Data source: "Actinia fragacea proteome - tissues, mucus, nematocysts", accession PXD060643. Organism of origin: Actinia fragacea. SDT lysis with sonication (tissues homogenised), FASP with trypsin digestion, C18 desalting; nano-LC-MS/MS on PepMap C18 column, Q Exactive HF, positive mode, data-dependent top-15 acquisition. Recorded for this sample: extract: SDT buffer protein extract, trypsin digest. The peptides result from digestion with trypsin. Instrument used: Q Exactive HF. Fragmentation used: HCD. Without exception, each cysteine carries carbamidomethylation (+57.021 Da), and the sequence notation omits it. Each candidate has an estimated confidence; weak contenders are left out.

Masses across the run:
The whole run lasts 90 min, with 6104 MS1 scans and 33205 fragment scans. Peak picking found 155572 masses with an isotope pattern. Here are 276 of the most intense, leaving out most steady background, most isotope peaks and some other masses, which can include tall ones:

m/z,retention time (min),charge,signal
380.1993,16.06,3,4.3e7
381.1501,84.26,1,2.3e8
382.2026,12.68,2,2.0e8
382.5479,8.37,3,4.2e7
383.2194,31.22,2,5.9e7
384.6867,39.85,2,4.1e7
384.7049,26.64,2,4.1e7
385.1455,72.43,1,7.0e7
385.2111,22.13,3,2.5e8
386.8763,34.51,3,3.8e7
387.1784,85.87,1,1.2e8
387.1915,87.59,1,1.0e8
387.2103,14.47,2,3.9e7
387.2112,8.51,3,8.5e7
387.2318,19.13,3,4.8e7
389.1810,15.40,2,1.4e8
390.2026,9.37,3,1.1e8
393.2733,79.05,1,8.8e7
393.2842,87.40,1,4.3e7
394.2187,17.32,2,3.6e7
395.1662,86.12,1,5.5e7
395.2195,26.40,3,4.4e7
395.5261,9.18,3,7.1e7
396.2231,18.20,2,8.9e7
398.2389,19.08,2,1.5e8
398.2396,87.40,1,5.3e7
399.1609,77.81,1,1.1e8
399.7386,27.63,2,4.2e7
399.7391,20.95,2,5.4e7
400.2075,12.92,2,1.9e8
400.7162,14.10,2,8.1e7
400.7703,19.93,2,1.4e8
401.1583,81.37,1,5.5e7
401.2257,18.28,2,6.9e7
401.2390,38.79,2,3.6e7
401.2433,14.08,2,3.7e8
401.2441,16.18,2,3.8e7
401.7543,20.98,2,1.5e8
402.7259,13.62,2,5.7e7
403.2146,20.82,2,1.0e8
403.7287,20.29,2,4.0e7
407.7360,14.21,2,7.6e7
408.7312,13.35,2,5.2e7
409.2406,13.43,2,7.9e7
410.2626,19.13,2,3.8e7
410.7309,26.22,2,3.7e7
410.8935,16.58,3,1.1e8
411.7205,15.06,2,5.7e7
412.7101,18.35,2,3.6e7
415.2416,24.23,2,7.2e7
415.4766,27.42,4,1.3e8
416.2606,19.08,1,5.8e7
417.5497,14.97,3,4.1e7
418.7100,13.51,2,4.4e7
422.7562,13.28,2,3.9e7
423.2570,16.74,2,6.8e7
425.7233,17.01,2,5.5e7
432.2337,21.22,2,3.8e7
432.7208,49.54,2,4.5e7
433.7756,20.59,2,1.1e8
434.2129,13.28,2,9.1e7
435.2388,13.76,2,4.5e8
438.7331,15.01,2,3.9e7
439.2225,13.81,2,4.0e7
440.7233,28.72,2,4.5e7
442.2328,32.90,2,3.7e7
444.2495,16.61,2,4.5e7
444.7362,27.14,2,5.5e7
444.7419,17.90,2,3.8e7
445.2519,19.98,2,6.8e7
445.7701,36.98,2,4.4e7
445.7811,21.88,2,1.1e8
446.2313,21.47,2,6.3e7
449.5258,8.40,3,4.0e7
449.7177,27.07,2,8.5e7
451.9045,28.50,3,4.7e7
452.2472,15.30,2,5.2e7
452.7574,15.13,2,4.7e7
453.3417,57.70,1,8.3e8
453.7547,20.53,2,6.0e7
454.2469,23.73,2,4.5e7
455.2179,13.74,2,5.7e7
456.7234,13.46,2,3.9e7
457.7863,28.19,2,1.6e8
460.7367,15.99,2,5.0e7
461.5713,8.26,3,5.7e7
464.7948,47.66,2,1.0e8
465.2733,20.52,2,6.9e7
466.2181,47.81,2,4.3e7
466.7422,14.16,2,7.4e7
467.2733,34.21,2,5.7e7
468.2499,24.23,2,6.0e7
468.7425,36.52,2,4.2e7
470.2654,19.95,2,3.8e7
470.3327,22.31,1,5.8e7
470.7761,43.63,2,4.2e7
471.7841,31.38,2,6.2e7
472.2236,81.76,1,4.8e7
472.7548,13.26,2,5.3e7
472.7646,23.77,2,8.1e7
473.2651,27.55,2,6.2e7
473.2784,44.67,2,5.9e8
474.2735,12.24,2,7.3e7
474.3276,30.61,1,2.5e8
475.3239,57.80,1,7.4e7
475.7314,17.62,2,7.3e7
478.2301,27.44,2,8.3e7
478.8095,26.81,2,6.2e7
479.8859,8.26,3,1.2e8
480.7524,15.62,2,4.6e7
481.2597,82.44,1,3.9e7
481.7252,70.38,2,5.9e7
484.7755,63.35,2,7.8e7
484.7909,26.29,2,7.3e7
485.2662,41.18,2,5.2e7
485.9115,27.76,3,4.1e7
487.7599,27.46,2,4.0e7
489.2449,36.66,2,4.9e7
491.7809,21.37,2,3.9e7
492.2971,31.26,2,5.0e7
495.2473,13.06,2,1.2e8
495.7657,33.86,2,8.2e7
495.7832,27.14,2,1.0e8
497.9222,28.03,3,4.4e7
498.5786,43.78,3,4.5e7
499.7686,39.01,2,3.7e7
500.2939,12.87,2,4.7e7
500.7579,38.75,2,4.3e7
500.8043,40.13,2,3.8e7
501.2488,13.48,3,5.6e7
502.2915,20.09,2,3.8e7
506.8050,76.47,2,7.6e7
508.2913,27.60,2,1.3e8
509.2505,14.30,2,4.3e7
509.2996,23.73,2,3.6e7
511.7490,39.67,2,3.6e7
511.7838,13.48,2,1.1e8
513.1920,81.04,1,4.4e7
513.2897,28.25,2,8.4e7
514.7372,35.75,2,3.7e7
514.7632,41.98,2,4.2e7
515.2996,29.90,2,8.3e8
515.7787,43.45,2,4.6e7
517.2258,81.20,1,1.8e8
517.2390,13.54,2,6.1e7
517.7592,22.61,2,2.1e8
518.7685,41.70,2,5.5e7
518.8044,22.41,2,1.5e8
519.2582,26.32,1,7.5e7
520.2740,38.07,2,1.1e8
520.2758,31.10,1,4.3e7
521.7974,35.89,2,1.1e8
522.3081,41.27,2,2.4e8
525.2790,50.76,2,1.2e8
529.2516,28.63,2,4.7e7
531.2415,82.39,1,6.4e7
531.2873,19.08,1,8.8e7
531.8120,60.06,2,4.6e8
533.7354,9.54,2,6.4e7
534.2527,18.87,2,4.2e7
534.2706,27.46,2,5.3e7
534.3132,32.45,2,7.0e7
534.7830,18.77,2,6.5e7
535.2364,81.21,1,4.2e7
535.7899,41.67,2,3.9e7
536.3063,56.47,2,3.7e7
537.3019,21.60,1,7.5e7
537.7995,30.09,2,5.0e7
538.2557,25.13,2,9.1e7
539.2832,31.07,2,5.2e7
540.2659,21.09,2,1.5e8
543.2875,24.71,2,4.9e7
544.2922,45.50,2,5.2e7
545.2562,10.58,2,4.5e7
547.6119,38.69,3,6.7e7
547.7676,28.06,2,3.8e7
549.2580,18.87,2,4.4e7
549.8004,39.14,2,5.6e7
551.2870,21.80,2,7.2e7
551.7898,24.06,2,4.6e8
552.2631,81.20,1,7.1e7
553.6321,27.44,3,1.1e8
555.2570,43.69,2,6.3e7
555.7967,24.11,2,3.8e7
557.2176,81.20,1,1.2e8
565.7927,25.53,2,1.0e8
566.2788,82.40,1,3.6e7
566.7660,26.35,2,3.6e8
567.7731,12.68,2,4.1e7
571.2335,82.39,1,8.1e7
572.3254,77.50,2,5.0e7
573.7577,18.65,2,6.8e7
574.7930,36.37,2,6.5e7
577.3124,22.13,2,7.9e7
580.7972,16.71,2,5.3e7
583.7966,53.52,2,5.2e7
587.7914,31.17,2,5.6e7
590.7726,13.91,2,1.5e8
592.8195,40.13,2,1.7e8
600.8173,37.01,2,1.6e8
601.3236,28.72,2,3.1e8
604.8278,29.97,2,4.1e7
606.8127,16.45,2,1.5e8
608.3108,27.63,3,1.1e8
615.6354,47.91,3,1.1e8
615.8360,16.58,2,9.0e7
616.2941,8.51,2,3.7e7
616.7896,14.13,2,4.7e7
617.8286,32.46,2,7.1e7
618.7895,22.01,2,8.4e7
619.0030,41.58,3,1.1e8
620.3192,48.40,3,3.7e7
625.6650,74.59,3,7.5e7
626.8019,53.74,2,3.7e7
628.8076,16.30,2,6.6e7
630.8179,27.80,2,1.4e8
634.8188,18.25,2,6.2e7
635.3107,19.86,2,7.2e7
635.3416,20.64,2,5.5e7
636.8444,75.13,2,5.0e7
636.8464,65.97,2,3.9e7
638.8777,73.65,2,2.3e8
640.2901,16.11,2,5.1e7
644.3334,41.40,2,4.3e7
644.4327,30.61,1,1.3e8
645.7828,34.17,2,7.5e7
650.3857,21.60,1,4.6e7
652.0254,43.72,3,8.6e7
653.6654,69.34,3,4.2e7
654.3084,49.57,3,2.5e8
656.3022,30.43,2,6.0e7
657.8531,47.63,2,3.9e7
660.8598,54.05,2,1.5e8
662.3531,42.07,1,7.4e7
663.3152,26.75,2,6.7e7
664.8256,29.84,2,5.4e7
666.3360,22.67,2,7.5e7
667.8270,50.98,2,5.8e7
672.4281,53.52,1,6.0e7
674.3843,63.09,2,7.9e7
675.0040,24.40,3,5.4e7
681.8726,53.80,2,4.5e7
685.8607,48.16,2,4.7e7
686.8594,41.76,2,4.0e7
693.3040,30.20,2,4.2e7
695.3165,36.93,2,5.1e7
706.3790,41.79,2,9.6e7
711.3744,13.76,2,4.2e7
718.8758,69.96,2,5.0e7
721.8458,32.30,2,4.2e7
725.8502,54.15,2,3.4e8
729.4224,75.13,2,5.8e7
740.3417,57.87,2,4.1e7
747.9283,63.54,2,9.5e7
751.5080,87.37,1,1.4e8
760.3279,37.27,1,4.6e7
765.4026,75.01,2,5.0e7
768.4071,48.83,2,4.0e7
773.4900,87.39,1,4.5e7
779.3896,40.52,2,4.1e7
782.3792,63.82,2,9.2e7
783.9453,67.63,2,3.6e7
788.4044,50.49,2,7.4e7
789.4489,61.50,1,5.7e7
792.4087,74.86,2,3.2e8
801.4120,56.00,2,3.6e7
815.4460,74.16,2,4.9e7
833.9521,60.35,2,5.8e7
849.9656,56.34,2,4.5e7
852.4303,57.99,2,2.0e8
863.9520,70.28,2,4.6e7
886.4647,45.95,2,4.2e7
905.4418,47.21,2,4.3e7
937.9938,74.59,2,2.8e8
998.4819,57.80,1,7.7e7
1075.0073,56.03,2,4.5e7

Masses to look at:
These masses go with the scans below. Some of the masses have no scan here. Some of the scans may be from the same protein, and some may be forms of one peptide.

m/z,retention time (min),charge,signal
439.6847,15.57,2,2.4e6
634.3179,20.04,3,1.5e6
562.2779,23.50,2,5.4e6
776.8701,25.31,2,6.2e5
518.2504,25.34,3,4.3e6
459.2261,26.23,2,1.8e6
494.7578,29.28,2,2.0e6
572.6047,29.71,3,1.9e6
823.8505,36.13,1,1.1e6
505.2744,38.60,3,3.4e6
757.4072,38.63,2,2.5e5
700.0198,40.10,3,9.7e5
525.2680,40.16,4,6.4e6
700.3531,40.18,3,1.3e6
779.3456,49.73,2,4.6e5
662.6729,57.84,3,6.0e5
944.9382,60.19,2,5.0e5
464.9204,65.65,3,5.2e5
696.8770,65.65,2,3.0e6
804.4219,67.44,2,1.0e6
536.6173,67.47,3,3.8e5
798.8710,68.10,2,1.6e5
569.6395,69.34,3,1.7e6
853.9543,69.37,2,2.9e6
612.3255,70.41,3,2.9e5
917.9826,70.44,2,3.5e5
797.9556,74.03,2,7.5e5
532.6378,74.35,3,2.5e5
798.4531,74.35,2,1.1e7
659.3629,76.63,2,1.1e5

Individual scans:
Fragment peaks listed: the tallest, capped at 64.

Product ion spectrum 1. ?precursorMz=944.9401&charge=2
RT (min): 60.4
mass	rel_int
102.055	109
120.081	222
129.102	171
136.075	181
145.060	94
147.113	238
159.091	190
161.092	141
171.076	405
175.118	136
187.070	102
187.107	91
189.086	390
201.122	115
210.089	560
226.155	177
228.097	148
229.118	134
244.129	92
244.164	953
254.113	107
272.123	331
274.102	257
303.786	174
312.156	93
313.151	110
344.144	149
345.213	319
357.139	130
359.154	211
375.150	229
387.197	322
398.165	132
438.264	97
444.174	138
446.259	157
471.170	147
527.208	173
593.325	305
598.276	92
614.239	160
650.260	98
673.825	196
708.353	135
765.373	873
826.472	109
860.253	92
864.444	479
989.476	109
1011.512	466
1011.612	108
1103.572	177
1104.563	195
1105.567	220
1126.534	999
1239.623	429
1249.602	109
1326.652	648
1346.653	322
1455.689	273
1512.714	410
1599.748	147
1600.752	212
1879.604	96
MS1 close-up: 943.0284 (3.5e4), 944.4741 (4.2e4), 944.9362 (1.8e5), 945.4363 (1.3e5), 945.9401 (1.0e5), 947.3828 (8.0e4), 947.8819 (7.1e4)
Peak annotations:
mz,ion
147.113,y1
244.164,y2
345.213,y3
446.259,y4
593.325,y5
708.353,y6
765.373,y7
864.444,y8
1011.512,y9
1126.534,y10
1239.623,y11
1326.652,y12
1455.689,y13
1512.714,y14
1599.748,y15
189.086,b2
650.260,b7
129.102,y1-18
226.155,y2-18
171.076,b2-18
272.123,b3-18
359.154,b4-18
161.092,a2
145.060,int. SG
187.070,int. GE
201.122,int. SL
229.118,int. LD
274.102,int. SGE
375.150,int. TSGE
102.055,imm. E
120.081,imm. F
1600.752,y15 iso1
Proposed sequence: TSTSGESLDFVGDFTTPK
Estimated confidence: near certain, 99%
Could also be: none close

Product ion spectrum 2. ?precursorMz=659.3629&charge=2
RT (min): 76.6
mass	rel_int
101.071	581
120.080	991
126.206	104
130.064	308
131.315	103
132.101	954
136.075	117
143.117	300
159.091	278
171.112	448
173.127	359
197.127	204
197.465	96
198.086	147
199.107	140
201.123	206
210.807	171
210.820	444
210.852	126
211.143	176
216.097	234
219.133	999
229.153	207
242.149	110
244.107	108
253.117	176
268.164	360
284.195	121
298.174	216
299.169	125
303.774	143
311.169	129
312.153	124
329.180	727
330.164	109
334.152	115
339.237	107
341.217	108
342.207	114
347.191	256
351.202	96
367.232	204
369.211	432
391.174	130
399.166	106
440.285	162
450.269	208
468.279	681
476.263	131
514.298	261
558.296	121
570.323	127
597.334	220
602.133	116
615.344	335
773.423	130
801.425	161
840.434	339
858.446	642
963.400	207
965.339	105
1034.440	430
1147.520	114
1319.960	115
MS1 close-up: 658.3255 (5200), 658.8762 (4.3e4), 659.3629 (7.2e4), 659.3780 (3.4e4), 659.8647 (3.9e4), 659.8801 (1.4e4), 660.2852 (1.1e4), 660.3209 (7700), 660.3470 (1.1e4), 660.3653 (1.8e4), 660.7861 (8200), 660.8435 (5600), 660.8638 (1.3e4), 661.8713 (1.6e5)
Peak annotations:
mz,ion
132.101,y1
219.133,y2
347.191,y3
199.107,b2
298.174,b3
369.211,b4
468.279,b5
615.344,b6
801.425,b7
858.446,b8
201.123,y2-18
329.180,y3-18
330.164,y3-17
351.202,b4-18
450.269,b5-18
597.334,b6-18
840.434,b8-18
171.112,a2
341.217,a4
440.285,a5
197.127,int. PV
198.086,int. QS-18
216.097,int. QS
242.149,int. IQ
244.107,int. WG
268.164,int. PVA
299.169,int. GIQ
334.152,int. FW
367.232,int. PVAV
391.174,int. FWG
514.298,int. PVAVF
101.071,imm. Q
120.080,imm. F
159.091,imm. W
Proposed sequence: TPVAVFWGIQSL
Estimated confidence: near certain, 99%
Could also be: none close

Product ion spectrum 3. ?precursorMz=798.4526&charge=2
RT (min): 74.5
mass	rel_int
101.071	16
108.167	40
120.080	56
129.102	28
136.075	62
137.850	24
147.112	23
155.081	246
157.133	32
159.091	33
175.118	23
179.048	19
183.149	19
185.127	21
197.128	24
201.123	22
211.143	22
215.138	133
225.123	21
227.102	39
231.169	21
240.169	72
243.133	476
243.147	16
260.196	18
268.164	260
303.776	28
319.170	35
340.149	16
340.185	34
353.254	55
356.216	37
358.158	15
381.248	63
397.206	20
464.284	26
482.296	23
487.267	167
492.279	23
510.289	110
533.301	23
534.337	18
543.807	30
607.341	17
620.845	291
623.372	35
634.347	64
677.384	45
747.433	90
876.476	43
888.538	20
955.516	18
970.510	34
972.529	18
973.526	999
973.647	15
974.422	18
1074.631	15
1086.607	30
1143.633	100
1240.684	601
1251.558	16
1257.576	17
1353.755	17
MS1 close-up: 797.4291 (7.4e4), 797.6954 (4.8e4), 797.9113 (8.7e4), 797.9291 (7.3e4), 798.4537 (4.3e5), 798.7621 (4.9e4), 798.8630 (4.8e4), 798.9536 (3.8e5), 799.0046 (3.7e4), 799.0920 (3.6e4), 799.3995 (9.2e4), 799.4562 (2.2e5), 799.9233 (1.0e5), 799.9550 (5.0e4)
Peak annotations:
mz,ion
175.118,y1
319.170,y3
533.301,y5
634.347,y6
747.433,y7
876.476,y8
973.526,y9
487.267,y9(2+)
1086.607,y10
543.807,y10(2+)
1143.633,y11
1240.684,y12
620.845,y12(2+)
1353.755,y13
677.384,y13(2+)
243.133,b2
356.216,b3
510.289,b5
623.372,b6
955.516,y9-18
225.123,b2-18
492.279,b5-18
215.138,a2
482.296,a5
155.081,int. PG
183.149,int. IP-28
211.143,int. IP
227.102,int. PE
268.164,int. IPG
340.185,int. EIP
381.248,int. IPGL
397.206,int. EIPG
607.341,int. PGLPEL
Proposed sequence: LEIPGLPELTTIGSR
Estimated confidence: near certain, 99%
Could also be: none close

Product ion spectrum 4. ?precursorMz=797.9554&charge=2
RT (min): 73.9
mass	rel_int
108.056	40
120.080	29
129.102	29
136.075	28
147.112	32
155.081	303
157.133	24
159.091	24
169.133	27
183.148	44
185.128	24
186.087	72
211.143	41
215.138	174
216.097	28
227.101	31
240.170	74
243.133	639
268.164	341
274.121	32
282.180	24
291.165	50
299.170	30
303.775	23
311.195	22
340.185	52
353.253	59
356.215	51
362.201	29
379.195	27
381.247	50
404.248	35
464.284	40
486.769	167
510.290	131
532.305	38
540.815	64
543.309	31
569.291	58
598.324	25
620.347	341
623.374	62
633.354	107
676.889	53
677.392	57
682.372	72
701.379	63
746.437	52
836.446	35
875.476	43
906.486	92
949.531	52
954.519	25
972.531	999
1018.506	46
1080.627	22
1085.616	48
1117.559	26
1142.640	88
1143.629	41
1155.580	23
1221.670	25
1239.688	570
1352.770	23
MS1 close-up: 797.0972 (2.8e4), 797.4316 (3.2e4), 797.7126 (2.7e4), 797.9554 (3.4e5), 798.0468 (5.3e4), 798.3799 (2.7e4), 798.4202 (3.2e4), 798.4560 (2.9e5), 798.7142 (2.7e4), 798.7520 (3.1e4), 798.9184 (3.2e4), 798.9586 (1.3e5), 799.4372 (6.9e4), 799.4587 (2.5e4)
Peak annotations:
mz,ion
147.112,y1
291.165,y3
404.248,y4
532.305,y5
633.354,y6
746.437,y7
875.476,y8
972.531,y9
486.769,y9(2+)
1085.616,y10
543.309,y10(2+)
1142.640,y11
1239.688,y12
620.347,y12(2+)
1352.770,y13
676.889,y13(2+)
243.133,b2
356.215,b3
510.290,b5
623.374,b6
129.102,y1-18
954.519,y9-18
1221.670,y12-18
215.138,a2
155.081,int. PG
183.148,int. IP-28
211.143,int. IP
227.101,int. PE
268.164,int. IPG
299.170,int. QIG
340.185,int. EIP
381.247,int. IPGL
569.291,int. PELTQ
682.372,int. PELTQI
677.392,y13(2+) iso1
Proposed sequence: LEIPGLPELTQIGSK
Estimated confidence: near certain, 99%
Could also be: none close

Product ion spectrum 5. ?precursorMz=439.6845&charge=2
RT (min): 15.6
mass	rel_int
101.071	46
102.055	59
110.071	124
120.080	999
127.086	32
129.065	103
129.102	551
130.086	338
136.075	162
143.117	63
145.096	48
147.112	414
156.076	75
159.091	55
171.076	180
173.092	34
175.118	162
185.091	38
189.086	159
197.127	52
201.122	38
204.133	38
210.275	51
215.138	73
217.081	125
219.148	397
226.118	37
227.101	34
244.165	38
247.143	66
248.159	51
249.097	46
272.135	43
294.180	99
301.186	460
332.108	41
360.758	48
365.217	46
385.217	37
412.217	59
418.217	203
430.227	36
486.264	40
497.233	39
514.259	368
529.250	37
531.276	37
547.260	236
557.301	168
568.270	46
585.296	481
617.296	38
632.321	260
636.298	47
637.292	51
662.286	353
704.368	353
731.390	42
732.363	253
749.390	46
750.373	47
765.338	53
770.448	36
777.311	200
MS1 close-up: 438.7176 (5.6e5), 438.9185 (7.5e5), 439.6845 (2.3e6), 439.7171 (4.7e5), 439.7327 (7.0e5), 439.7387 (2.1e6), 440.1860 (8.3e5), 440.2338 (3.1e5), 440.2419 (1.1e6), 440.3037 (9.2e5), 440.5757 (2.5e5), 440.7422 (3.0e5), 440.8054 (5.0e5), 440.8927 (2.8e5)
Peak annotations:
mz,ion
175.118,y1
418.217,y3
547.260,y4
662.286,y5
777.311,y6
217.081,b2
332.108,b3
529.250,y4-18
189.086,a2
102.055,imm. E
159.091,imm. W
Proposed sequence: TDDEGWR
Estimated confidence: near certain, 98%
Could also be: none close

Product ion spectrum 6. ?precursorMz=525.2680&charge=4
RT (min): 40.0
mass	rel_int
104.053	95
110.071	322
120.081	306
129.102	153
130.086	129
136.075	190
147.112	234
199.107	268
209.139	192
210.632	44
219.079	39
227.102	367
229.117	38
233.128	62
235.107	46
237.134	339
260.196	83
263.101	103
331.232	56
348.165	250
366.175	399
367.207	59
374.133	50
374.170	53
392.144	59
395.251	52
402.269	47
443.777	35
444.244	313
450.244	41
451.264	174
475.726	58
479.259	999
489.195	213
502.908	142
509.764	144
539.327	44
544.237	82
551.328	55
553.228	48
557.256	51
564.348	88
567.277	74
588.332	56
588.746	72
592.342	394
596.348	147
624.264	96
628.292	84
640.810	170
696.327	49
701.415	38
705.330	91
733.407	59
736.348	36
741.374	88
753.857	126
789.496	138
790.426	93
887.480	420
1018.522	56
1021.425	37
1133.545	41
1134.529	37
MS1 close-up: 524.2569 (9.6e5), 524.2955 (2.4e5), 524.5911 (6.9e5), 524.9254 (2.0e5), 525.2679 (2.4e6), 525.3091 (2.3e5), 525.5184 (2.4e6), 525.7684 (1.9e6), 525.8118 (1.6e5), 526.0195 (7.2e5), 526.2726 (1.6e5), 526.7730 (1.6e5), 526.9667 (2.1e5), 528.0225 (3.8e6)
Peak annotations:
mz,ion
147.112,y1
260.196,y2
331.232,y3
402.269,y4
539.327,y5
596.348,y6
733.407,y7
367.207,y7(2+)
790.426,y8
887.480,y9
444.244,y9(2+)
1018.522,y10
509.764,y10(2+)
1133.545,y11
567.277,y11(2+)
640.810,y12(2+)
705.330,y13(2+)
753.857,y14(2+)
502.908,y14(3+)
237.134,b2
366.175,b3
479.259,b4
592.342,b5
129.102,y1-18
130.086,y1-17
696.327,y13-18(2+)
348.165,b3-18
209.139,a2
451.264,a4
564.348,a5
199.107,int. PE-28
227.102,int. PE
229.117,int. VE
235.107,int. FD-28
263.101,int. FD
374.133,int. EFD-18
374.170,int. PEF
392.144,int. EFD
489.195,int. PEFD
557.256,int. PGHGHA
104.053,imm. M
110.071,imm. H
120.081,imm. F
Proposed sequence: HVEIIPEFDMPGHGHAAIK
Estimated confidence: near certain, 99%
Could also be: none close

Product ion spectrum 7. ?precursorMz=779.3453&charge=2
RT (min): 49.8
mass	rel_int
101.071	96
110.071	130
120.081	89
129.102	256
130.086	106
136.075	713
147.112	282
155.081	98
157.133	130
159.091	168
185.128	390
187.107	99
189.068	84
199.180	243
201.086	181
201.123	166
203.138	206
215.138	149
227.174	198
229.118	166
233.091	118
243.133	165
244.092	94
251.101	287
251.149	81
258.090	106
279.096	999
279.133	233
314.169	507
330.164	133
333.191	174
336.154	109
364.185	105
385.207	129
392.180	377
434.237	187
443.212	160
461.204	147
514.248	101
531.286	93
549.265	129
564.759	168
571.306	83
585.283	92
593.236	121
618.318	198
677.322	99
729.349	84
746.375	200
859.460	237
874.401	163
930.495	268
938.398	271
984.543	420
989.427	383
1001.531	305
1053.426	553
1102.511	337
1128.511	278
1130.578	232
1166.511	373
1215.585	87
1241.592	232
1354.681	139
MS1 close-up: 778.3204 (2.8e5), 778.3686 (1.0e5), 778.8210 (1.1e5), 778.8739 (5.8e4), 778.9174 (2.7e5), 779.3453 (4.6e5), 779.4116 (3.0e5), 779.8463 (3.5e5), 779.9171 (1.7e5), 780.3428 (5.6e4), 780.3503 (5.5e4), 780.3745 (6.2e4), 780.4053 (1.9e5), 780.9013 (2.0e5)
Peak annotations:
mz,ion
147.112,y1
333.191,y2
434.237,y3
549.265,y4
677.322,y5
938.398,y7
1053.426,y8
1166.511,y9
279.096,b2
392.180,b3
129.102,y1-18
130.086,y1-17
874.401,y7-64
989.427,y8-64
1102.511,y9-64
251.101,a2
364.185,a3
101.071,imm. Q
136.075,imm. Y
159.091,imm. W
Proposed sequence: YDILDNM[+15.9949]QDTWK
Estimated confidence: near certain, 99%
Could also be: none close
Another precursor seems to contribute: IAELEAALQSAQNAK, 2+, precursor 778.91. Ions: b2 185.128, b3 314.169, y5 531.286, y6 618.318, y7 746.375, y8 859.460, y9 930.495, y10 1001.531, y11 1130.578

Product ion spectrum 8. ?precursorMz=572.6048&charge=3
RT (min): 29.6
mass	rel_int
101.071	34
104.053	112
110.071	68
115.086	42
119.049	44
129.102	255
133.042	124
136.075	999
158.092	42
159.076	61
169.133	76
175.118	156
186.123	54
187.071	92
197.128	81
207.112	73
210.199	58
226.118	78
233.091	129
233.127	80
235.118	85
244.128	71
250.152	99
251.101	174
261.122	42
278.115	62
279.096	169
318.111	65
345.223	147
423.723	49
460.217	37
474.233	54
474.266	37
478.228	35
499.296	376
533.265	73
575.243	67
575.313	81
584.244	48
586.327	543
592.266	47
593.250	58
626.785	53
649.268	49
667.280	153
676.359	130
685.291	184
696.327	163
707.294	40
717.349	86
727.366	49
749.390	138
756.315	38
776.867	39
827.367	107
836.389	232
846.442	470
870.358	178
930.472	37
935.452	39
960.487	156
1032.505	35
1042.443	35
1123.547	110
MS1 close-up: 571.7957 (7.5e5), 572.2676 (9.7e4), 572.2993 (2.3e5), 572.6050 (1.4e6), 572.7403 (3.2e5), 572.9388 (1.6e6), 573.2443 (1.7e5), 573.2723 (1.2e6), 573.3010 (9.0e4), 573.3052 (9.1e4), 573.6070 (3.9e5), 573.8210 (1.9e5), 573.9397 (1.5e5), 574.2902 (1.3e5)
Peak annotations:
mz,ion
175.118,y1
499.296,y4
250.152,y4(2+)
586.327,y5
749.390,y6
846.442,y7
423.723,y7(2+)
960.487,y8
1123.547,y9
776.867,y13(2+)
279.096,b2
593.250,b5
756.315,b6
870.358,b7
158.092,y1-17
575.243,b5-18
649.268,b11-17(2+)
251.101,a2
159.076,int. DA-28
187.071,int. DA
226.118,int. PQ
233.127,int. PY-28
244.128,int. DK
261.122,int. PY
478.228,int. ADKY
101.071,imm. Q
136.075,imm. Y
Proposed sequence: YDADKYNPYSPQVR
Estimated confidence: near certain, 98%
Could also be: none close

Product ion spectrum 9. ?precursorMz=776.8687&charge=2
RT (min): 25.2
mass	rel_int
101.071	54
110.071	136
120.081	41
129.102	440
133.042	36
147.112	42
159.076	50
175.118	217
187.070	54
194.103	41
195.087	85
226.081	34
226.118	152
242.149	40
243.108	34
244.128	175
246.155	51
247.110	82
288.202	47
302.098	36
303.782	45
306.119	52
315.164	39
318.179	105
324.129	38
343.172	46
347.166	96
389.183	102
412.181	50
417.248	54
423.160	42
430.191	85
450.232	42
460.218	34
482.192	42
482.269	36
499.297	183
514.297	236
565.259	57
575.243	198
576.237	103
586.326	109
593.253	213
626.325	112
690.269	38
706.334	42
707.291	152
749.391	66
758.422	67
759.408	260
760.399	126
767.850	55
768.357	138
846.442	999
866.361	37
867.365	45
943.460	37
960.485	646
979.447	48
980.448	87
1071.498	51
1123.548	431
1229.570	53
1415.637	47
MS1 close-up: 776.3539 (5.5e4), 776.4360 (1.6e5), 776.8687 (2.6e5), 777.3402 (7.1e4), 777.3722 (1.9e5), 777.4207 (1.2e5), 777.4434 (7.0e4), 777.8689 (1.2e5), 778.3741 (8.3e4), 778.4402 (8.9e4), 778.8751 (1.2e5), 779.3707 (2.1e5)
Against scan 8, the neutral mass is about 163.07 Da lighter. Recurring here: that scan's y1, y4, y5, y6, y7, y8 and y9. Moved by the same mass: that scan's b5 to 430.191 (b4 here), b6 to 593.253 (b5 here), b7 to 707.291 (b6 here).
Peak annotations:
mz,ion
175.118,y1
499.297,y4
586.326,y5
749.391,y6
846.442,y7
960.485,y8
1123.548,y9
626.325,y10(2+)
187.070,b2
302.098,b3
430.191,b4
593.253,b5
707.291,b6
482.269,y4-17
943.460,y8-17
412.181,b4-18
575.243,b5-18
690.269,b6-17
159.076,a2
565.259,a5
768.357,precursor-17(2+)
226.118,int. PQ
244.128,int. DK
315.164,int. ADK
101.071,imm. Q
Proposed sequence: DADKYNPYSPQVR
Estimated confidence: near certain, 99%
Could also be: none close

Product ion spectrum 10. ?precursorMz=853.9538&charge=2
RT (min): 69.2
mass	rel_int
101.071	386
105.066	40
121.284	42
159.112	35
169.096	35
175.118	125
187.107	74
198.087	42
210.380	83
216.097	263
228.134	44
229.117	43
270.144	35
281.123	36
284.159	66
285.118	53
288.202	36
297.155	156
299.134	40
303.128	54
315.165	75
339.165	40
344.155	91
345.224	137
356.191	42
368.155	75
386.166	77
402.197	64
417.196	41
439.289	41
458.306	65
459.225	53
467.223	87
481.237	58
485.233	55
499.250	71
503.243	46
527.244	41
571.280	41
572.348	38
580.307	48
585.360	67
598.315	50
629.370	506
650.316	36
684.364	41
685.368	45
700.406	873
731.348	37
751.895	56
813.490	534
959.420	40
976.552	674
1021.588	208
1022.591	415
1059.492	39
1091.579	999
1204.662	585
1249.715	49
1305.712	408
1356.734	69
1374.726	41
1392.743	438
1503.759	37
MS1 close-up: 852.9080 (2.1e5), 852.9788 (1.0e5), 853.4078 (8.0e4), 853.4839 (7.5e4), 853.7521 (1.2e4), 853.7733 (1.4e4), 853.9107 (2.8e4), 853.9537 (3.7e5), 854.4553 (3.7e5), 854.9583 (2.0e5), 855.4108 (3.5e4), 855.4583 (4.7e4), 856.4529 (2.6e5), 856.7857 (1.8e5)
Peak annotations:
mz,ion
175.118,y1
288.202,y2
345.224,y3
458.306,y4
572.348,y5
629.370,y6
700.406,y7
813.490,y8
976.552,y9
1091.579,y10
1204.662,y11
1305.712,y12
1392.743,y13
187.107,b2
315.165,b3
402.197,b4
503.243,b5
731.348,b7
1374.726,y13-18
1503.759,y14-17
751.895,y14-18(2+)
169.096,b2-18
297.155,b3-18
485.233,b5-18
598.315,b6-18
159.112,a2
198.087,int. SQ-18
216.097,int. SQ
228.134,int. NL
229.117,int. LD
285.118,int. SQS-18
303.128,int. SQS
356.191,int. IAGN
417.196,int. STLD
101.071,imm. Q
Proposed sequence: VSQSTLDYIAGNLGLR
Estimated confidence: near certain, 99%
Could also be: none close

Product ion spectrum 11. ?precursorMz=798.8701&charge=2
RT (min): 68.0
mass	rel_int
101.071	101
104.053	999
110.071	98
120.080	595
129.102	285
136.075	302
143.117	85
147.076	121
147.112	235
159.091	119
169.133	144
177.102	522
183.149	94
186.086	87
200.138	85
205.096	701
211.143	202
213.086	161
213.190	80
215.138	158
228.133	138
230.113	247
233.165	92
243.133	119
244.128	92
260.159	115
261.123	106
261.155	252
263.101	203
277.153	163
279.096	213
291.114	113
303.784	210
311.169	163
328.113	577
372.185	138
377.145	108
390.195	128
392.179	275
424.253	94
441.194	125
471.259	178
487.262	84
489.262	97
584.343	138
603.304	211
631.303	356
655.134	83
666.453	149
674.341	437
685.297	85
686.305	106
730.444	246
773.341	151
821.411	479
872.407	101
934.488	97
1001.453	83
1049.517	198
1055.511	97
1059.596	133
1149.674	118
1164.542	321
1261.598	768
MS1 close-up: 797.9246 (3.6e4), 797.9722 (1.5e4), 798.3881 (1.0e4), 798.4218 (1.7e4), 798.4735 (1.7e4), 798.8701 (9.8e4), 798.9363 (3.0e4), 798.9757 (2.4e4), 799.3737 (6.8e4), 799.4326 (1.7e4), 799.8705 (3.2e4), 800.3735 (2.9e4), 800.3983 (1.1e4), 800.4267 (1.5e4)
Peak annotations:
mz,ion
147.112,y1
261.155,y2
390.195,y3
489.262,y4
603.304,y5
674.341,y6
821.411,y7
934.488,y8
1049.517,y9
1164.542,y10
1261.598,y11
631.303,y11(2+)
205.096,b2
129.102,y1-18
244.128,y2-17
372.185,y3-18
471.259,y4-18
177.102,a2
186.086,int. AN
213.086,int. PD
328.113,int. PDD
441.194,int. PDDL
104.053,imm. M
120.080,imm. F
Proposed sequence: GFMPDDLFANVENK
Estimated confidence: near certain, 99%
Could also be: none close

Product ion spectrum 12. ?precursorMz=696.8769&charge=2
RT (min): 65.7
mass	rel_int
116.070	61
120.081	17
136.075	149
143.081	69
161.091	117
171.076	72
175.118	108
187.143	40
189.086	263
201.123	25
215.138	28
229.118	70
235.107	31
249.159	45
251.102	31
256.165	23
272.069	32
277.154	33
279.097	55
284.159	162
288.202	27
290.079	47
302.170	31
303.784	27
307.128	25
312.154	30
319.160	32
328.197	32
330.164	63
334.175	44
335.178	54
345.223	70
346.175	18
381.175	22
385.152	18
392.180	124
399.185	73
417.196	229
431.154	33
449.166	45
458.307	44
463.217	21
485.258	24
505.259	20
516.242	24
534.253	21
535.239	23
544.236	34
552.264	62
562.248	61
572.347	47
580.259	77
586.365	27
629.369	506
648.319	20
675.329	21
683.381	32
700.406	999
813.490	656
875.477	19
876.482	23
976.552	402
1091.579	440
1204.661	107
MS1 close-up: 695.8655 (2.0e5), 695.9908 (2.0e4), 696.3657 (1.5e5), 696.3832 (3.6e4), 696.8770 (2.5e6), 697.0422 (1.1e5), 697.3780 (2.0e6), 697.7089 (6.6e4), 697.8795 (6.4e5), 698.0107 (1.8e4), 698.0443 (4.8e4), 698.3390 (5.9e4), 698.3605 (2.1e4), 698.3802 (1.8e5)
Relative to scan 10, this peptide measures about 314.15 Da lighter. The peaks in common include scan 10's y4, y5, y6, y7, y8, y9, y10 and y11. Moved by the same mass: that scan's b5 to 189.086 (b2 here), b7 to 417.196 (b4 here).
Peak annotations:
mz,ion
175.118,y1
288.202,y2
345.223,y3
458.307,y4
572.347,y5
629.369,y6
700.406,y7
813.490,y8
976.552,y9
1091.579,y10
1204.661,y11
189.086,b2
302.170,b3
417.196,b4
580.259,b5
328.197,y3-17
683.381,y7-17
171.076,b2-18
284.159,b3-18
399.185,b4-18
562.248,b5-18
675.329,b6-18
161.091,a2
552.264,a5
187.143,int. TL-28
201.123,int. LD-28
215.138,int. TL
229.118,int. LD
249.159,int. YI-28
251.102,int. DY-28
277.154,int. YI
279.097,int. DY
312.154,int. TLD-18
330.164,int. TLD
392.180,int. LDY
463.217,int. DYIA
505.259,int. LDYI
136.075,imm. Y
Proposed sequence: STLDYIAGNLGLR
Estimated confidence: near certain, 99%
Could also be: none close

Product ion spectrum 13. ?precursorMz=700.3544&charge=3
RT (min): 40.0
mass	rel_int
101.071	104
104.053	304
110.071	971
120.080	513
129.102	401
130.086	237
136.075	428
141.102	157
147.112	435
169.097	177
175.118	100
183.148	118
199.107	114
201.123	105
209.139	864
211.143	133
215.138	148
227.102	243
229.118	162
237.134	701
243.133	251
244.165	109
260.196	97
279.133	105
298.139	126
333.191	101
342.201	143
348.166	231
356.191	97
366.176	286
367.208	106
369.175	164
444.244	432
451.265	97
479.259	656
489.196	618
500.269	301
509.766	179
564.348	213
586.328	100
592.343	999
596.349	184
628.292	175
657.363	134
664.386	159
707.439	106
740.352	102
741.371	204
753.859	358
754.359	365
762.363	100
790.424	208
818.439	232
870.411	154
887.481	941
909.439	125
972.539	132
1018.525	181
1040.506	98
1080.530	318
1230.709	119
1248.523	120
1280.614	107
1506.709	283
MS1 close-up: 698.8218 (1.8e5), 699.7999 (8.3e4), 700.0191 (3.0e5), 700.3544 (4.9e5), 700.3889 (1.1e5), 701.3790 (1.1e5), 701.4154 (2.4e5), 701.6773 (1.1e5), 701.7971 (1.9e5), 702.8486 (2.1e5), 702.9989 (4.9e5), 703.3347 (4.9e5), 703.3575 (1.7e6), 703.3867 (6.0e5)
Peak annotations:
mz,ion
147.112,y1
260.196,y2
596.349,y6
367.208,y7(2+)
790.424,y8
887.481,y9
444.244,y9(2+)
1018.525,y10
509.766,y10(2+)
1280.614,y12
1506.709,y14
753.859,y14(2+)
237.134,b2
366.176,b3
479.259,b4
592.343,b5
818.439,b7
1080.530,b9
129.102,y1-18
130.086,y1-17
348.166,b3-18
209.139,a2
451.265,a4
564.348,a5
183.148,int. IP-28
199.107,int. PE-28
201.123,int. VE-28
211.143,int. IP
215.138,int. EI-28
227.102,int. PE
229.118,int. VE
243.133,int. EI
342.201,int. VEI
489.196,int. PEFD
104.053,imm. M
110.071,imm. H
120.080,imm. F
754.359,y14(2+) iso1
Proposed sequence: HVEIIPEFDMPGHGHAAIK via the M+1 peak
Estimated confidence: near certain, 99%
Could also be: none close

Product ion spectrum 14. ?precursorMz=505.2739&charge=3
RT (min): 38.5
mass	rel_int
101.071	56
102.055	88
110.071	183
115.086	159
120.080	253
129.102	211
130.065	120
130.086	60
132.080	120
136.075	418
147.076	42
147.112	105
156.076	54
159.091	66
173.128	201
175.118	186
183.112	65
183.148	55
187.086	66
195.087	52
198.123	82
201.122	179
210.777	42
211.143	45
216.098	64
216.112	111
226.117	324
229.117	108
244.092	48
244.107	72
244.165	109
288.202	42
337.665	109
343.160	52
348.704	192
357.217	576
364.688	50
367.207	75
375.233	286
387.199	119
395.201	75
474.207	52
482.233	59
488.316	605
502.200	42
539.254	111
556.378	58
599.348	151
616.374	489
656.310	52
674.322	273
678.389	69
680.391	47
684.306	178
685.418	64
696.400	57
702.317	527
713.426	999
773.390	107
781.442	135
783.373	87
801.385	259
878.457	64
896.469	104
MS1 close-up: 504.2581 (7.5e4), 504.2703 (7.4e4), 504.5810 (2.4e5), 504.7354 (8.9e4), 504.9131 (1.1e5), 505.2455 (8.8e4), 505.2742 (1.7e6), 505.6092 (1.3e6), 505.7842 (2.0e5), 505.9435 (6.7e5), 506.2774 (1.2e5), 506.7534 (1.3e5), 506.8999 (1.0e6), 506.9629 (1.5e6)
Peak annotations:
mz,ion
175.118,y1
288.202,y2
375.233,y3
488.316,y4
616.374,y5
713.426,y6
357.217,y6(2+)
201.122,b2
395.201,b4
482.233,b5
539.254,b6
702.317,b7
801.385,b8
599.348,y5-17
696.400,y6-17
348.704,y6-17(2+)
183.112,b2-18
684.306,b7-18
783.373,b8-18
173.128,a2
367.207,a4
674.322,a7
773.390,a8
195.087,int. GH
198.123,int. PQ-28
226.117,int. PQ
101.071,imm. Q
110.071,imm. H
136.075,imm. Y
Proposed sequence: SLGHSGYVPQISIR
Estimated confidence: near certain, 99%
Could also be: none close

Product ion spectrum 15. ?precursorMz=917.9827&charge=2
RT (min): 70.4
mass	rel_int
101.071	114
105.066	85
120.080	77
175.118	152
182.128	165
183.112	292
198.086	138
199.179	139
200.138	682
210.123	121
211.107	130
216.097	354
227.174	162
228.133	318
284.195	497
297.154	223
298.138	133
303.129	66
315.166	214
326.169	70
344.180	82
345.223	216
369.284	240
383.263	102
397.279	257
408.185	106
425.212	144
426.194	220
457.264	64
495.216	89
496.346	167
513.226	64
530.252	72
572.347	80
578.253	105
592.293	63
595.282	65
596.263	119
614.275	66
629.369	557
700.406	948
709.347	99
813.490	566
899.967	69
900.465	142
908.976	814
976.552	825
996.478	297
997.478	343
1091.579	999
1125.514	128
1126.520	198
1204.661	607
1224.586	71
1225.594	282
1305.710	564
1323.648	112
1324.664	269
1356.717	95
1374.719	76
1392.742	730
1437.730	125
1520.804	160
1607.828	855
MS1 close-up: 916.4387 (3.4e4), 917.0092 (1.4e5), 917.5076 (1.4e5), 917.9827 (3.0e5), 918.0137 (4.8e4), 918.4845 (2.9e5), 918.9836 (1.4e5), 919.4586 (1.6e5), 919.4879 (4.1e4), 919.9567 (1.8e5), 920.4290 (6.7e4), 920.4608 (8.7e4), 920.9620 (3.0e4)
Relative to scan 10, the neutral mass is about 128.06 Da heavier. Shared peaks include scan 10's y6, y7, y8, y9, y10, y11, y12 and y13. Shifted by that mass: that scan's b2 to 315.166 (b3 here), b4 to 530.252 (b5 here).
Peak annotations:
mz,ion
175.118,y1
345.223,y3
572.347,y5
629.369,y6
700.406,y7
813.490,y8
976.552,y9
1091.579,y10
1204.661,y11
1305.710,y12
1392.742,y13
1520.804,y14
1607.828,y15
228.133,b2
315.166,b3
530.252,b5
1374.719,y13-18
210.123,b2-18
211.107,b2-17
297.154,b3-18
298.138,b3-17
425.212,b4-18
426.194,b4-17
513.226,b5-17
614.275,b6-17
101.071,a1
200.138,a2
908.976,precursor-18(2+)
198.086,int. SQ-18
216.097,int. SQ
284.195,int. LGL
303.129,int. SQS
Proposed sequence: QVSQSTLDYIAGNLGLR
Estimated confidence: near certain, 99%
Could also be: none close

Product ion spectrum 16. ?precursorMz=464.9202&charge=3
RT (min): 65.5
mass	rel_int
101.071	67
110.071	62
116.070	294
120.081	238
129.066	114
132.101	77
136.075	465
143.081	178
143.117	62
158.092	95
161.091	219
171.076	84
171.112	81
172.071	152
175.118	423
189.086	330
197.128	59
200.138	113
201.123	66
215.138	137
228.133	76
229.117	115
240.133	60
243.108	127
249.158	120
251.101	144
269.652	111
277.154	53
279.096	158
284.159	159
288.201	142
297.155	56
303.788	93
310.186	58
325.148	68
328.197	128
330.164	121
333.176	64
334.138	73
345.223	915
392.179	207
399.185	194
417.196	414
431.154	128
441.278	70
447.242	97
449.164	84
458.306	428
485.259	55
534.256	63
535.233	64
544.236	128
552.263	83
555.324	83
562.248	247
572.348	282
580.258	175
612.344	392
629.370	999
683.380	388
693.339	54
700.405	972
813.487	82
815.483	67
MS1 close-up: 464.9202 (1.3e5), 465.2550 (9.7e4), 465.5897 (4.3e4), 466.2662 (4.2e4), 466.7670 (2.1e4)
Same neutral mass as scan 12, in a different charge state and at about the same time. The peaks in common include scan 12's y1, y2, y3, y4, y5, y6, y7 and y8.
Peak annotations:
mz,ion
175.118,y1
288.201,y2
345.223,y3
458.306,y4
572.348,y5
629.370,y6
700.405,y7
813.487,y8
189.086,b2
417.196,b4
580.258,b5
693.339,b6
158.092,y1-17
328.197,y3-17
441.278,y4-17
555.324,y5-17
612.344,y6-17
683.380,y7-17
171.076,b2-18
284.159,b3-18
399.185,b4-18
562.248,b5-18
161.091,a2
552.263,a5
101.071,int. AG-28
129.066,int. AG
143.117,int. LG-28
171.112,int. LG
172.071,int. GN
197.128,int. TL-18
200.138,int. NL-28
201.123,int. LD-28
215.138,int. TL
228.133,int. NL
229.117,int. LD
243.108,int. AGN
249.158,int. YI-28
251.101,int. DY-28
277.154,int. YI
279.096,int. DY
330.164,int. TLD
392.179,int. LDY
136.075,imm. Y
Proposed sequence: STLDYIAGNLGLR
Estimated confidence: near certain, 99%
Could also be: none close

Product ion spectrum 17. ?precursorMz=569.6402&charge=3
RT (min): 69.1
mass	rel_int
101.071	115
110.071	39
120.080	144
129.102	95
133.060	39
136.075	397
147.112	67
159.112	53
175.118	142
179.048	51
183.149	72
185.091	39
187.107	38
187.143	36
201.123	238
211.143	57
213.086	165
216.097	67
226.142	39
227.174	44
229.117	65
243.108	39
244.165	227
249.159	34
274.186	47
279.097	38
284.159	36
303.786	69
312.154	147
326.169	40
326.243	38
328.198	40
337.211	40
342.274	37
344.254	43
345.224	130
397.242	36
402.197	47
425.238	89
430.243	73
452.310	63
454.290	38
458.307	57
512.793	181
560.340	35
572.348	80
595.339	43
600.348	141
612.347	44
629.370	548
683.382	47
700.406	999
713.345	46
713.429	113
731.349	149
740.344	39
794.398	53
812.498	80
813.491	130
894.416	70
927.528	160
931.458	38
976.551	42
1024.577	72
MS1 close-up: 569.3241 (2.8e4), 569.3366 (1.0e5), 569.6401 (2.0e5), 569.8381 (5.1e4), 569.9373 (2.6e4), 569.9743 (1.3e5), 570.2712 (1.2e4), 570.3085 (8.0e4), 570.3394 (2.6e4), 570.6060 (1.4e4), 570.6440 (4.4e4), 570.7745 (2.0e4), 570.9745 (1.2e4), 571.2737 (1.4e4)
Same neutral mass as scan 10, at another charge and at about the same time. Recurring here: that scan's y1, y3, y4, y5, y6, y7, y8 and y9.
Peak annotations:
mz,ion
175.118,y1
345.224,y3
458.307,y4
572.348,y5
629.370,y6
700.406,y7
813.491,y8
976.551,y9
187.107,b2
402.197,b4
731.349,b7
894.416,b8
328.198,y3-17
612.347,y6-17
683.382,y7-17
713.345,b7-18
159.112,a2
201.123,int. LD-28
216.097,int. SQ
229.117,int. LD
243.108,int. AGN
279.097,int. DY
101.071,imm. Q
136.075,imm. Y
Proposed sequence: VSQSTLDYIAGNLGLR
Estimated confidence: near certain, 99%
Could also be: none close

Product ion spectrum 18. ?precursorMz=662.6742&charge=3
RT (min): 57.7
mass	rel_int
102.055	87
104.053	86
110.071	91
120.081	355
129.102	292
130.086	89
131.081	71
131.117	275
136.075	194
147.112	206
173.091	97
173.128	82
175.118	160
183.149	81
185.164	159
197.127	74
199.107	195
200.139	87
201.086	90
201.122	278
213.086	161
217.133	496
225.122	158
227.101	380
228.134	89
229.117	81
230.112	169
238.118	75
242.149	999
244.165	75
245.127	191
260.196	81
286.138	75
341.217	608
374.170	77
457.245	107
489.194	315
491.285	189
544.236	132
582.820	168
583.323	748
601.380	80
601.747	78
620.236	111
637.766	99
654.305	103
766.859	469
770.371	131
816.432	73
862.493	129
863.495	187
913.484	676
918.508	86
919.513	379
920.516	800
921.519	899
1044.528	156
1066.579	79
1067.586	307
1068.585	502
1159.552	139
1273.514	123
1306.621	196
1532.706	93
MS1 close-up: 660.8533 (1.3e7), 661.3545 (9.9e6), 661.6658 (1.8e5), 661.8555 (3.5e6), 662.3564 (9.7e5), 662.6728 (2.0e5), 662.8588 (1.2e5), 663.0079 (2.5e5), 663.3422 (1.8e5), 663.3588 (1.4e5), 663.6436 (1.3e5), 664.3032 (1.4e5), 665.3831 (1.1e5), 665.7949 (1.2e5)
Peak annotations:
mz,ion
147.112,y1
260.196,y2
816.432,y8
913.484,y9
457.245,y9(2+)
1044.528,y10
1159.552,y11
1306.621,y12
1532.706,y14
766.859,y14(2+)
242.149,b2
341.217,b3
129.102,y1-18
130.086,y1-17
225.122,b2-17
374.170,int. PEF
489.194,int. PEFD
620.236,int. PEFDM
102.055,imm. E
104.053,imm. M
110.071,imm. H
120.081,imm. F
136.075,imm. Y
Proposed sequence: IQVIPEFDMPGHGYAAIK
Estimated confidence: near certain, 99%
Could also be: none close

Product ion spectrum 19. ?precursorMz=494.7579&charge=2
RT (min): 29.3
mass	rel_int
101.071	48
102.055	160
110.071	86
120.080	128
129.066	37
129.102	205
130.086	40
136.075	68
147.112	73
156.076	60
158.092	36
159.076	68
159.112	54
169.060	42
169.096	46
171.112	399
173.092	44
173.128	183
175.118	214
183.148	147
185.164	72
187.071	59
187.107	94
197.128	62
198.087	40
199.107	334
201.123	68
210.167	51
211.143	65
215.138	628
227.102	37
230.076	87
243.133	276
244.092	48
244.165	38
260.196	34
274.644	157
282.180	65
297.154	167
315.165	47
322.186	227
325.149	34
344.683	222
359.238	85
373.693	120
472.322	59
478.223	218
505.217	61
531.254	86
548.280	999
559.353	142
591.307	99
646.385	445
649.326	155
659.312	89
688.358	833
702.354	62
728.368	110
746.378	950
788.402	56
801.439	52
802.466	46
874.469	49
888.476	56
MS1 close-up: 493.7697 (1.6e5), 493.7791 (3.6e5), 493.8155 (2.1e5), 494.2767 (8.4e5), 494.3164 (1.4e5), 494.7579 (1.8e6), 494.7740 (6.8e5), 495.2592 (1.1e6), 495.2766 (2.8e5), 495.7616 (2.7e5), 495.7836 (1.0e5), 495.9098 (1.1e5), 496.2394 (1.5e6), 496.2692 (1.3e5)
Peak annotations:
mz,ion
175.118,y1
322.186,y2
548.280,y4
274.644,y4(2+)
649.326,y5
746.378,y6
373.693,y6(2+)
243.133,b2
158.092,y1-17
531.254,y4-17
728.368,y6-18
215.138,a2
171.112,int. PT-28
199.107,int. PT
227.102,int. EP
102.055,imm. E
120.080,imm. F
Proposed sequence: LEPTPEFR
Estimated confidence: near certain, 99%
Could also be: none close

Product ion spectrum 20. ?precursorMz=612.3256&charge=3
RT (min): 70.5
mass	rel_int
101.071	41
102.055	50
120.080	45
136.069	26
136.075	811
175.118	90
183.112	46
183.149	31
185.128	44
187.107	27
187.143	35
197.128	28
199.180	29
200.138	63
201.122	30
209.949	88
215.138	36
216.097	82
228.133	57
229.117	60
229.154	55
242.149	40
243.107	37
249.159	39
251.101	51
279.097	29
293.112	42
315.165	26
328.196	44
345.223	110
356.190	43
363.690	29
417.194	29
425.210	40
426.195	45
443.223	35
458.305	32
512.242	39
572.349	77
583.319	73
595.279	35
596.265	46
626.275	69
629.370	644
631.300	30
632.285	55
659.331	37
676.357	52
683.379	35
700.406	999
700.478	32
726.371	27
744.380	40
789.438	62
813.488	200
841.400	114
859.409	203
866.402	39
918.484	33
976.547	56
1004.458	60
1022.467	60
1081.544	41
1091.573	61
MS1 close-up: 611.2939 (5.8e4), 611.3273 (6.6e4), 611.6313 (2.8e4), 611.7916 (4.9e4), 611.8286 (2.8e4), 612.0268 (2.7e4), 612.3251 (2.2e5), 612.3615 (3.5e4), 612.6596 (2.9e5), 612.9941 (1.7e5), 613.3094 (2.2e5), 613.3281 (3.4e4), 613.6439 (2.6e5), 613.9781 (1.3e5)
The same neutral mass as scan 15, at another charge and at about the same time. Recurring here: that scan's y1, y3, y5, y6, y7, y8, y9 and y10.
Peak annotations:
mz,ion
175.118,y1
345.223,y3
458.305,y4
572.349,y5
629.370,y6
700.406,y7
813.488,y8
976.547,y9
1091.573,y10
228.133,b2
315.165,b3
443.223,b4
631.300,b6
744.380,b7
859.409,b8
1022.467,b9
328.196,y3-17
683.379,y7-17
425.210,b4-18
426.195,b4-17
512.242,b5-18
726.371,b7-18
841.400,b8-18
1004.458,b9-18
101.071,a1
200.138,a2
185.128,int. IA
187.107,int. VS
187.143,int. TL-28
197.128,int. TL-18
201.122,int. LD-28
215.138,int. TL
216.097,int. SQ
229.117,int. LD
242.149,int. IAG
243.107,int. AGN
251.101,int. DY-28
279.097,int. DY
356.190,int. IAGN
417.194,int. STLD
136.075,imm. Y
Proposed sequence: QVSQSTLDYIAGNLGLR
Estimated confidence: near certain, 99%
Could also be: none close

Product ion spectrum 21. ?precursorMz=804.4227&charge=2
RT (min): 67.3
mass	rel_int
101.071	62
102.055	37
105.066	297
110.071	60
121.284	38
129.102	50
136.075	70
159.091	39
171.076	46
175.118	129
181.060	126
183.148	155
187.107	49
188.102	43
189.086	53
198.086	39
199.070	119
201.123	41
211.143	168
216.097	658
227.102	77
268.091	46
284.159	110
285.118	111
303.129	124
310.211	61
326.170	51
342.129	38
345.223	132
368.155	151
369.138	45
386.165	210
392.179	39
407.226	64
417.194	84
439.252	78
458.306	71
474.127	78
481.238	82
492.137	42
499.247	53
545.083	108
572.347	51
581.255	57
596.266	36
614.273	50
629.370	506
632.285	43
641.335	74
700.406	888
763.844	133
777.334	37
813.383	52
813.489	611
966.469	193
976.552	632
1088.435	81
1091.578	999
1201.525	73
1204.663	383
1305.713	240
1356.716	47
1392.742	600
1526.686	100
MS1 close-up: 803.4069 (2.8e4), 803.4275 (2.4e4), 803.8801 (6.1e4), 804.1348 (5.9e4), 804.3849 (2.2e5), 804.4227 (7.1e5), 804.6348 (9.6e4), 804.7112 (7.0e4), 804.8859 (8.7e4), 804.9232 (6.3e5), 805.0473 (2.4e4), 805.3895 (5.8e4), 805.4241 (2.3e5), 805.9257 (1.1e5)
Compared with scan 10, this peptide measures about 99.06 Da lighter. Shared peaks include that scan's y6, y7, y8, y9, y10, y11, y12 and y13. Shifted by that mass: scan 10's b3 to 216.097 (b2 here), b4 to 303.129 (b3 here), b7 to 632.285 (b6 here).
Peak annotations:
mz,ion
175.118,y1
345.223,y3
458.306,y4
572.347,y5
629.370,y6
700.406,y7
813.489,y8
976.552,y9
1091.578,y10
1204.663,y11
1305.713,y12
1392.742,y13
216.097,b2
303.129,b3
632.285,b6
198.086,b2-18
199.070,b2-17
285.118,b3-18
386.165,b4-18
499.247,b5-18
614.273,b6-18
777.334,b7-18
188.102,a2
171.076,int. ST-18
189.086,int. ST
392.179,int. LDY
417.194,int. STLD
101.071,imm. Q
136.075,imm. Y
Proposed sequence: SQSTLDYIAGNLGLR
Estimated confidence: near certain, 99%
Could also be: none close

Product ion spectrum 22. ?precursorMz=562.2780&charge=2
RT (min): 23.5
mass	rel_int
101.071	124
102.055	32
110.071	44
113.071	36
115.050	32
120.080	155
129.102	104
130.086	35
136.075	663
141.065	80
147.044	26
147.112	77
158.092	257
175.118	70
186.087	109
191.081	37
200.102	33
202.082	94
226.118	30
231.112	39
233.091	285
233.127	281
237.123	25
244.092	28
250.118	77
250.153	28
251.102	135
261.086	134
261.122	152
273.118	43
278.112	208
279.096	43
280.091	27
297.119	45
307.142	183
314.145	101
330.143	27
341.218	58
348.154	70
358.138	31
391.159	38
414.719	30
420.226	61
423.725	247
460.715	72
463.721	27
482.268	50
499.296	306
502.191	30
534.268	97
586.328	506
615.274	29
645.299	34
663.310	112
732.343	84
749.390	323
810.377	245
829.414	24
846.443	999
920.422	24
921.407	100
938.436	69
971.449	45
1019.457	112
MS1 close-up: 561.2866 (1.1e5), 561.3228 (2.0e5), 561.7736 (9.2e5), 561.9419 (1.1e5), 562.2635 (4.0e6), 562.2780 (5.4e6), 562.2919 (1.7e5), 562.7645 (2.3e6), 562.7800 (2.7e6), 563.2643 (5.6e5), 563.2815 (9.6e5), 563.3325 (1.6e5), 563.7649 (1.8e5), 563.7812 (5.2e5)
Against scan 9, the neutral mass is about 429.18 Da lighter. The peaks in common include that scan's y1, y4, y5, y6 and y7. Moved by the same mass: that scan's b6 to 278.112 (b2 here).
Peak annotations:
mz,ion
175.118,y1
499.296,y4
250.153,y4(2+)
586.328,y5
749.390,y6
846.443,y7
423.725,y7(2+)
278.112,b2
158.092,y1-17
482.268,y4-17
829.414,y7-17
414.719,y7-18(2+)
261.086,b2-17
358.138,b3-17
250.118,a2
226.118,int. PQ
233.091,int. YS-18
233.127,int. PY-28
251.102,int. YS
261.122,int. PY
330.143,int. PYS-18
348.154,int. PYS
101.071,imm. Q
136.075,imm. Y
Proposed sequence: YNPYSPQVR
Estimated confidence: very likely, 90%
Could also be: none close

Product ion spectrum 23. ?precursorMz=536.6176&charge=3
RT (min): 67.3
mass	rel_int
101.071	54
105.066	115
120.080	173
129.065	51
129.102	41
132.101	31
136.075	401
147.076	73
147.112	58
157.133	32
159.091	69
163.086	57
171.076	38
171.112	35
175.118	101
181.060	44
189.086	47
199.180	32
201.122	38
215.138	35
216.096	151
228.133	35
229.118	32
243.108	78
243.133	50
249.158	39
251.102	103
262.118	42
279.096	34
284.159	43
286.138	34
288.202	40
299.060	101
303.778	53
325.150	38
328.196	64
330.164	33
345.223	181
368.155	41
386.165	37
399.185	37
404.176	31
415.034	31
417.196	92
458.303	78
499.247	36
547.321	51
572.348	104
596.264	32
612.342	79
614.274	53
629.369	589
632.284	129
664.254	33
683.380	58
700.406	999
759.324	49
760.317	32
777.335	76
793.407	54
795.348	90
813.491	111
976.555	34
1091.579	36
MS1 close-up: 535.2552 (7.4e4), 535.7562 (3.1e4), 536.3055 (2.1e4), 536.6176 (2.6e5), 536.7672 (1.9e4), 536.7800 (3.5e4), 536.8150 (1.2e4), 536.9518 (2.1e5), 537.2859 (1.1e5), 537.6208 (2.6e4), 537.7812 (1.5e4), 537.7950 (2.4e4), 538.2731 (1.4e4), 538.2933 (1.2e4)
The same neutral mass as scan 21, at another charge and at about the same time. The peaks in common include scan 21's y3, y4, y5, y6, y7, y8, y9 and y10.
Peak annotations:
mz,ion
175.118,y1
288.202,y2
345.223,y3
458.303,y4
572.348,y5
629.369,y6
700.406,y7
813.491,y8
976.555,y9
1091.579,y10
216.096,b2
404.176,b4
632.284,b6
795.348,b7
328.196,y3-17
612.342,y6-17
683.380,y7-17
386.165,b4-18
499.247,b5-18
614.274,b6-18
777.335,b7-18
129.065,int. AG
171.076,int. ST-18
171.112,int. LG
189.086,int. ST
201.122,int. LD-28
215.138,int. TL
228.133,int. NL
229.118,int. LD
243.108,int. AGN
251.102,int. DY-28
279.096,int. DY
330.164,int. TLD
417.196,int. STLD
101.071,imm. Q
136.075,imm. Y
Proposed sequence: SQSTLDYIAGNLGLR
Estimated confidence: near certain, 99%
Could also be: none close

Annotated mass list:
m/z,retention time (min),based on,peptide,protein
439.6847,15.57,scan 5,TDDEGWR,beta-N-acetylhexosaminidase (A0A6P8IF06)
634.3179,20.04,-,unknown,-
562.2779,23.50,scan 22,YNPYSPQVR,beta-N-acetylhexosaminidase (A0A6P8IF06)
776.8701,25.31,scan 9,DADKYNPYSPQVR,beta-N-acetylhexosaminidase (A0A6P8IF06)
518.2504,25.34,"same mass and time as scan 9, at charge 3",DADKYNPYSPQVR,beta-N-acetylhexosaminidase (A0A6P8IF06)
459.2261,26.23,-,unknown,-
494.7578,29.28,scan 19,LEPTPEFR,beta-N-acetylhexosaminidase (A0A6P8IF06)
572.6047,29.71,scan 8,YDADKYNPYSPQVR,beta-N-acetylhexosaminidase (A0A6P8IF06)
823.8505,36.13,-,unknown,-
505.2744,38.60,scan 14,SLGHSGYVPQISIR,beta-N-acetylhexosaminidase (A0A6P8IF06)
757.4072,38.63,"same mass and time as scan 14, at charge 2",SLGHSGYVPQISIR,beta-N-acetylhexosaminidase (A0A6P8IF06)
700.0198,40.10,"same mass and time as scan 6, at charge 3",HVEIIPEFDMPGHGHAAIK,beta-N-acetylhexosaminidase (A0A6P8IF06)
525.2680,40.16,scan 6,HVEIIPEFDMPGHGHAAIK,beta-N-acetylhexosaminidase (A0A6P8IF06)
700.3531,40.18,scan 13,HVEIIPEFDMPGHGHAAIK via the M+1 peak,beta-N-acetylhexosaminidase (A0A6P8IF06)
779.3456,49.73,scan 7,YDILDNM[+15.9949]QDTWK,beta-N-acetylhexosaminidase (A0A6P8IF06)
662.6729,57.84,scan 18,IQVIPEFDMPGHGYAAIK,a variant or close relative of beta-N-acetylhexosaminidase (A0A6P8IF06)
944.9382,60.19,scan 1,TSTSGESLDFVGDFTTPK,beta-N-acetylhexosaminidase (A0A6P8IF06)
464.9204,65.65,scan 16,STLDYIAGNLGLR,beta-N-acetylhexosaminidase (A0A6P8IF06)
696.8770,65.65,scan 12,STLDYIAGNLGLR,beta-N-acetylhexosaminidase (A0A6P8IF06)
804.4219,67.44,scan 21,SQSTLDYIAGNLGLR,beta-N-acetylhexosaminidase (A0A6P8IF06)
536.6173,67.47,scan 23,SQSTLDYIAGNLGLR,beta-N-acetylhexosaminidase (A0A6P8IF06)
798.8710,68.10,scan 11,GFMPDDLFANVENK,a variant or close relative of beta-N-acetylhexosaminidase (A0A6P8IF06)
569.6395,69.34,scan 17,VSQSTLDYIAGNLGLR,beta-N-acetylhexosaminidase (A0A6P8IF06)
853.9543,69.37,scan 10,VSQSTLDYIAGNLGLR,beta-N-acetylhexosaminidase (A0A6P8IF06)
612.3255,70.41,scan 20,QVSQSTLDYIAGNLGLR,beta-N-acetylhexosaminidase (A0A6P8IF06)
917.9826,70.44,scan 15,QVSQSTLDYIAGNLGLR,beta-N-acetylhexosaminidase (A0A6P8IF06)
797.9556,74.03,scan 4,LEIPGLPELTQIGSK,a variant or close relative of beta-N-acetylhexosaminidase (A0A6P8IF06)
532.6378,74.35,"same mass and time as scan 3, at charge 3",LEIPGLPELTTIGSR,beta-N-acetylhexosaminidase (A0A6P8IF06)
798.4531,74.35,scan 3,LEIPGLPELTTIGSR,beta-N-acetylhexosaminidase (A0A6P8IF06)
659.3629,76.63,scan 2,TPVAVFWGIQSL,beta-N-acetylhexosaminidase (A0A6P8IF06)

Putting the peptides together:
- Scans 1, 2, 3, 4, 5, 6, 7, 8, 9, 10, 11, 12, 13, 14, 15, 16, 17, 18, 19, 20, 21, 22 and 23: 18 peptides of beta-N-acetylhexosaminidase (LOC116300351, A0A6P8IF06, Actinia tenebrosa) or of its close relatives.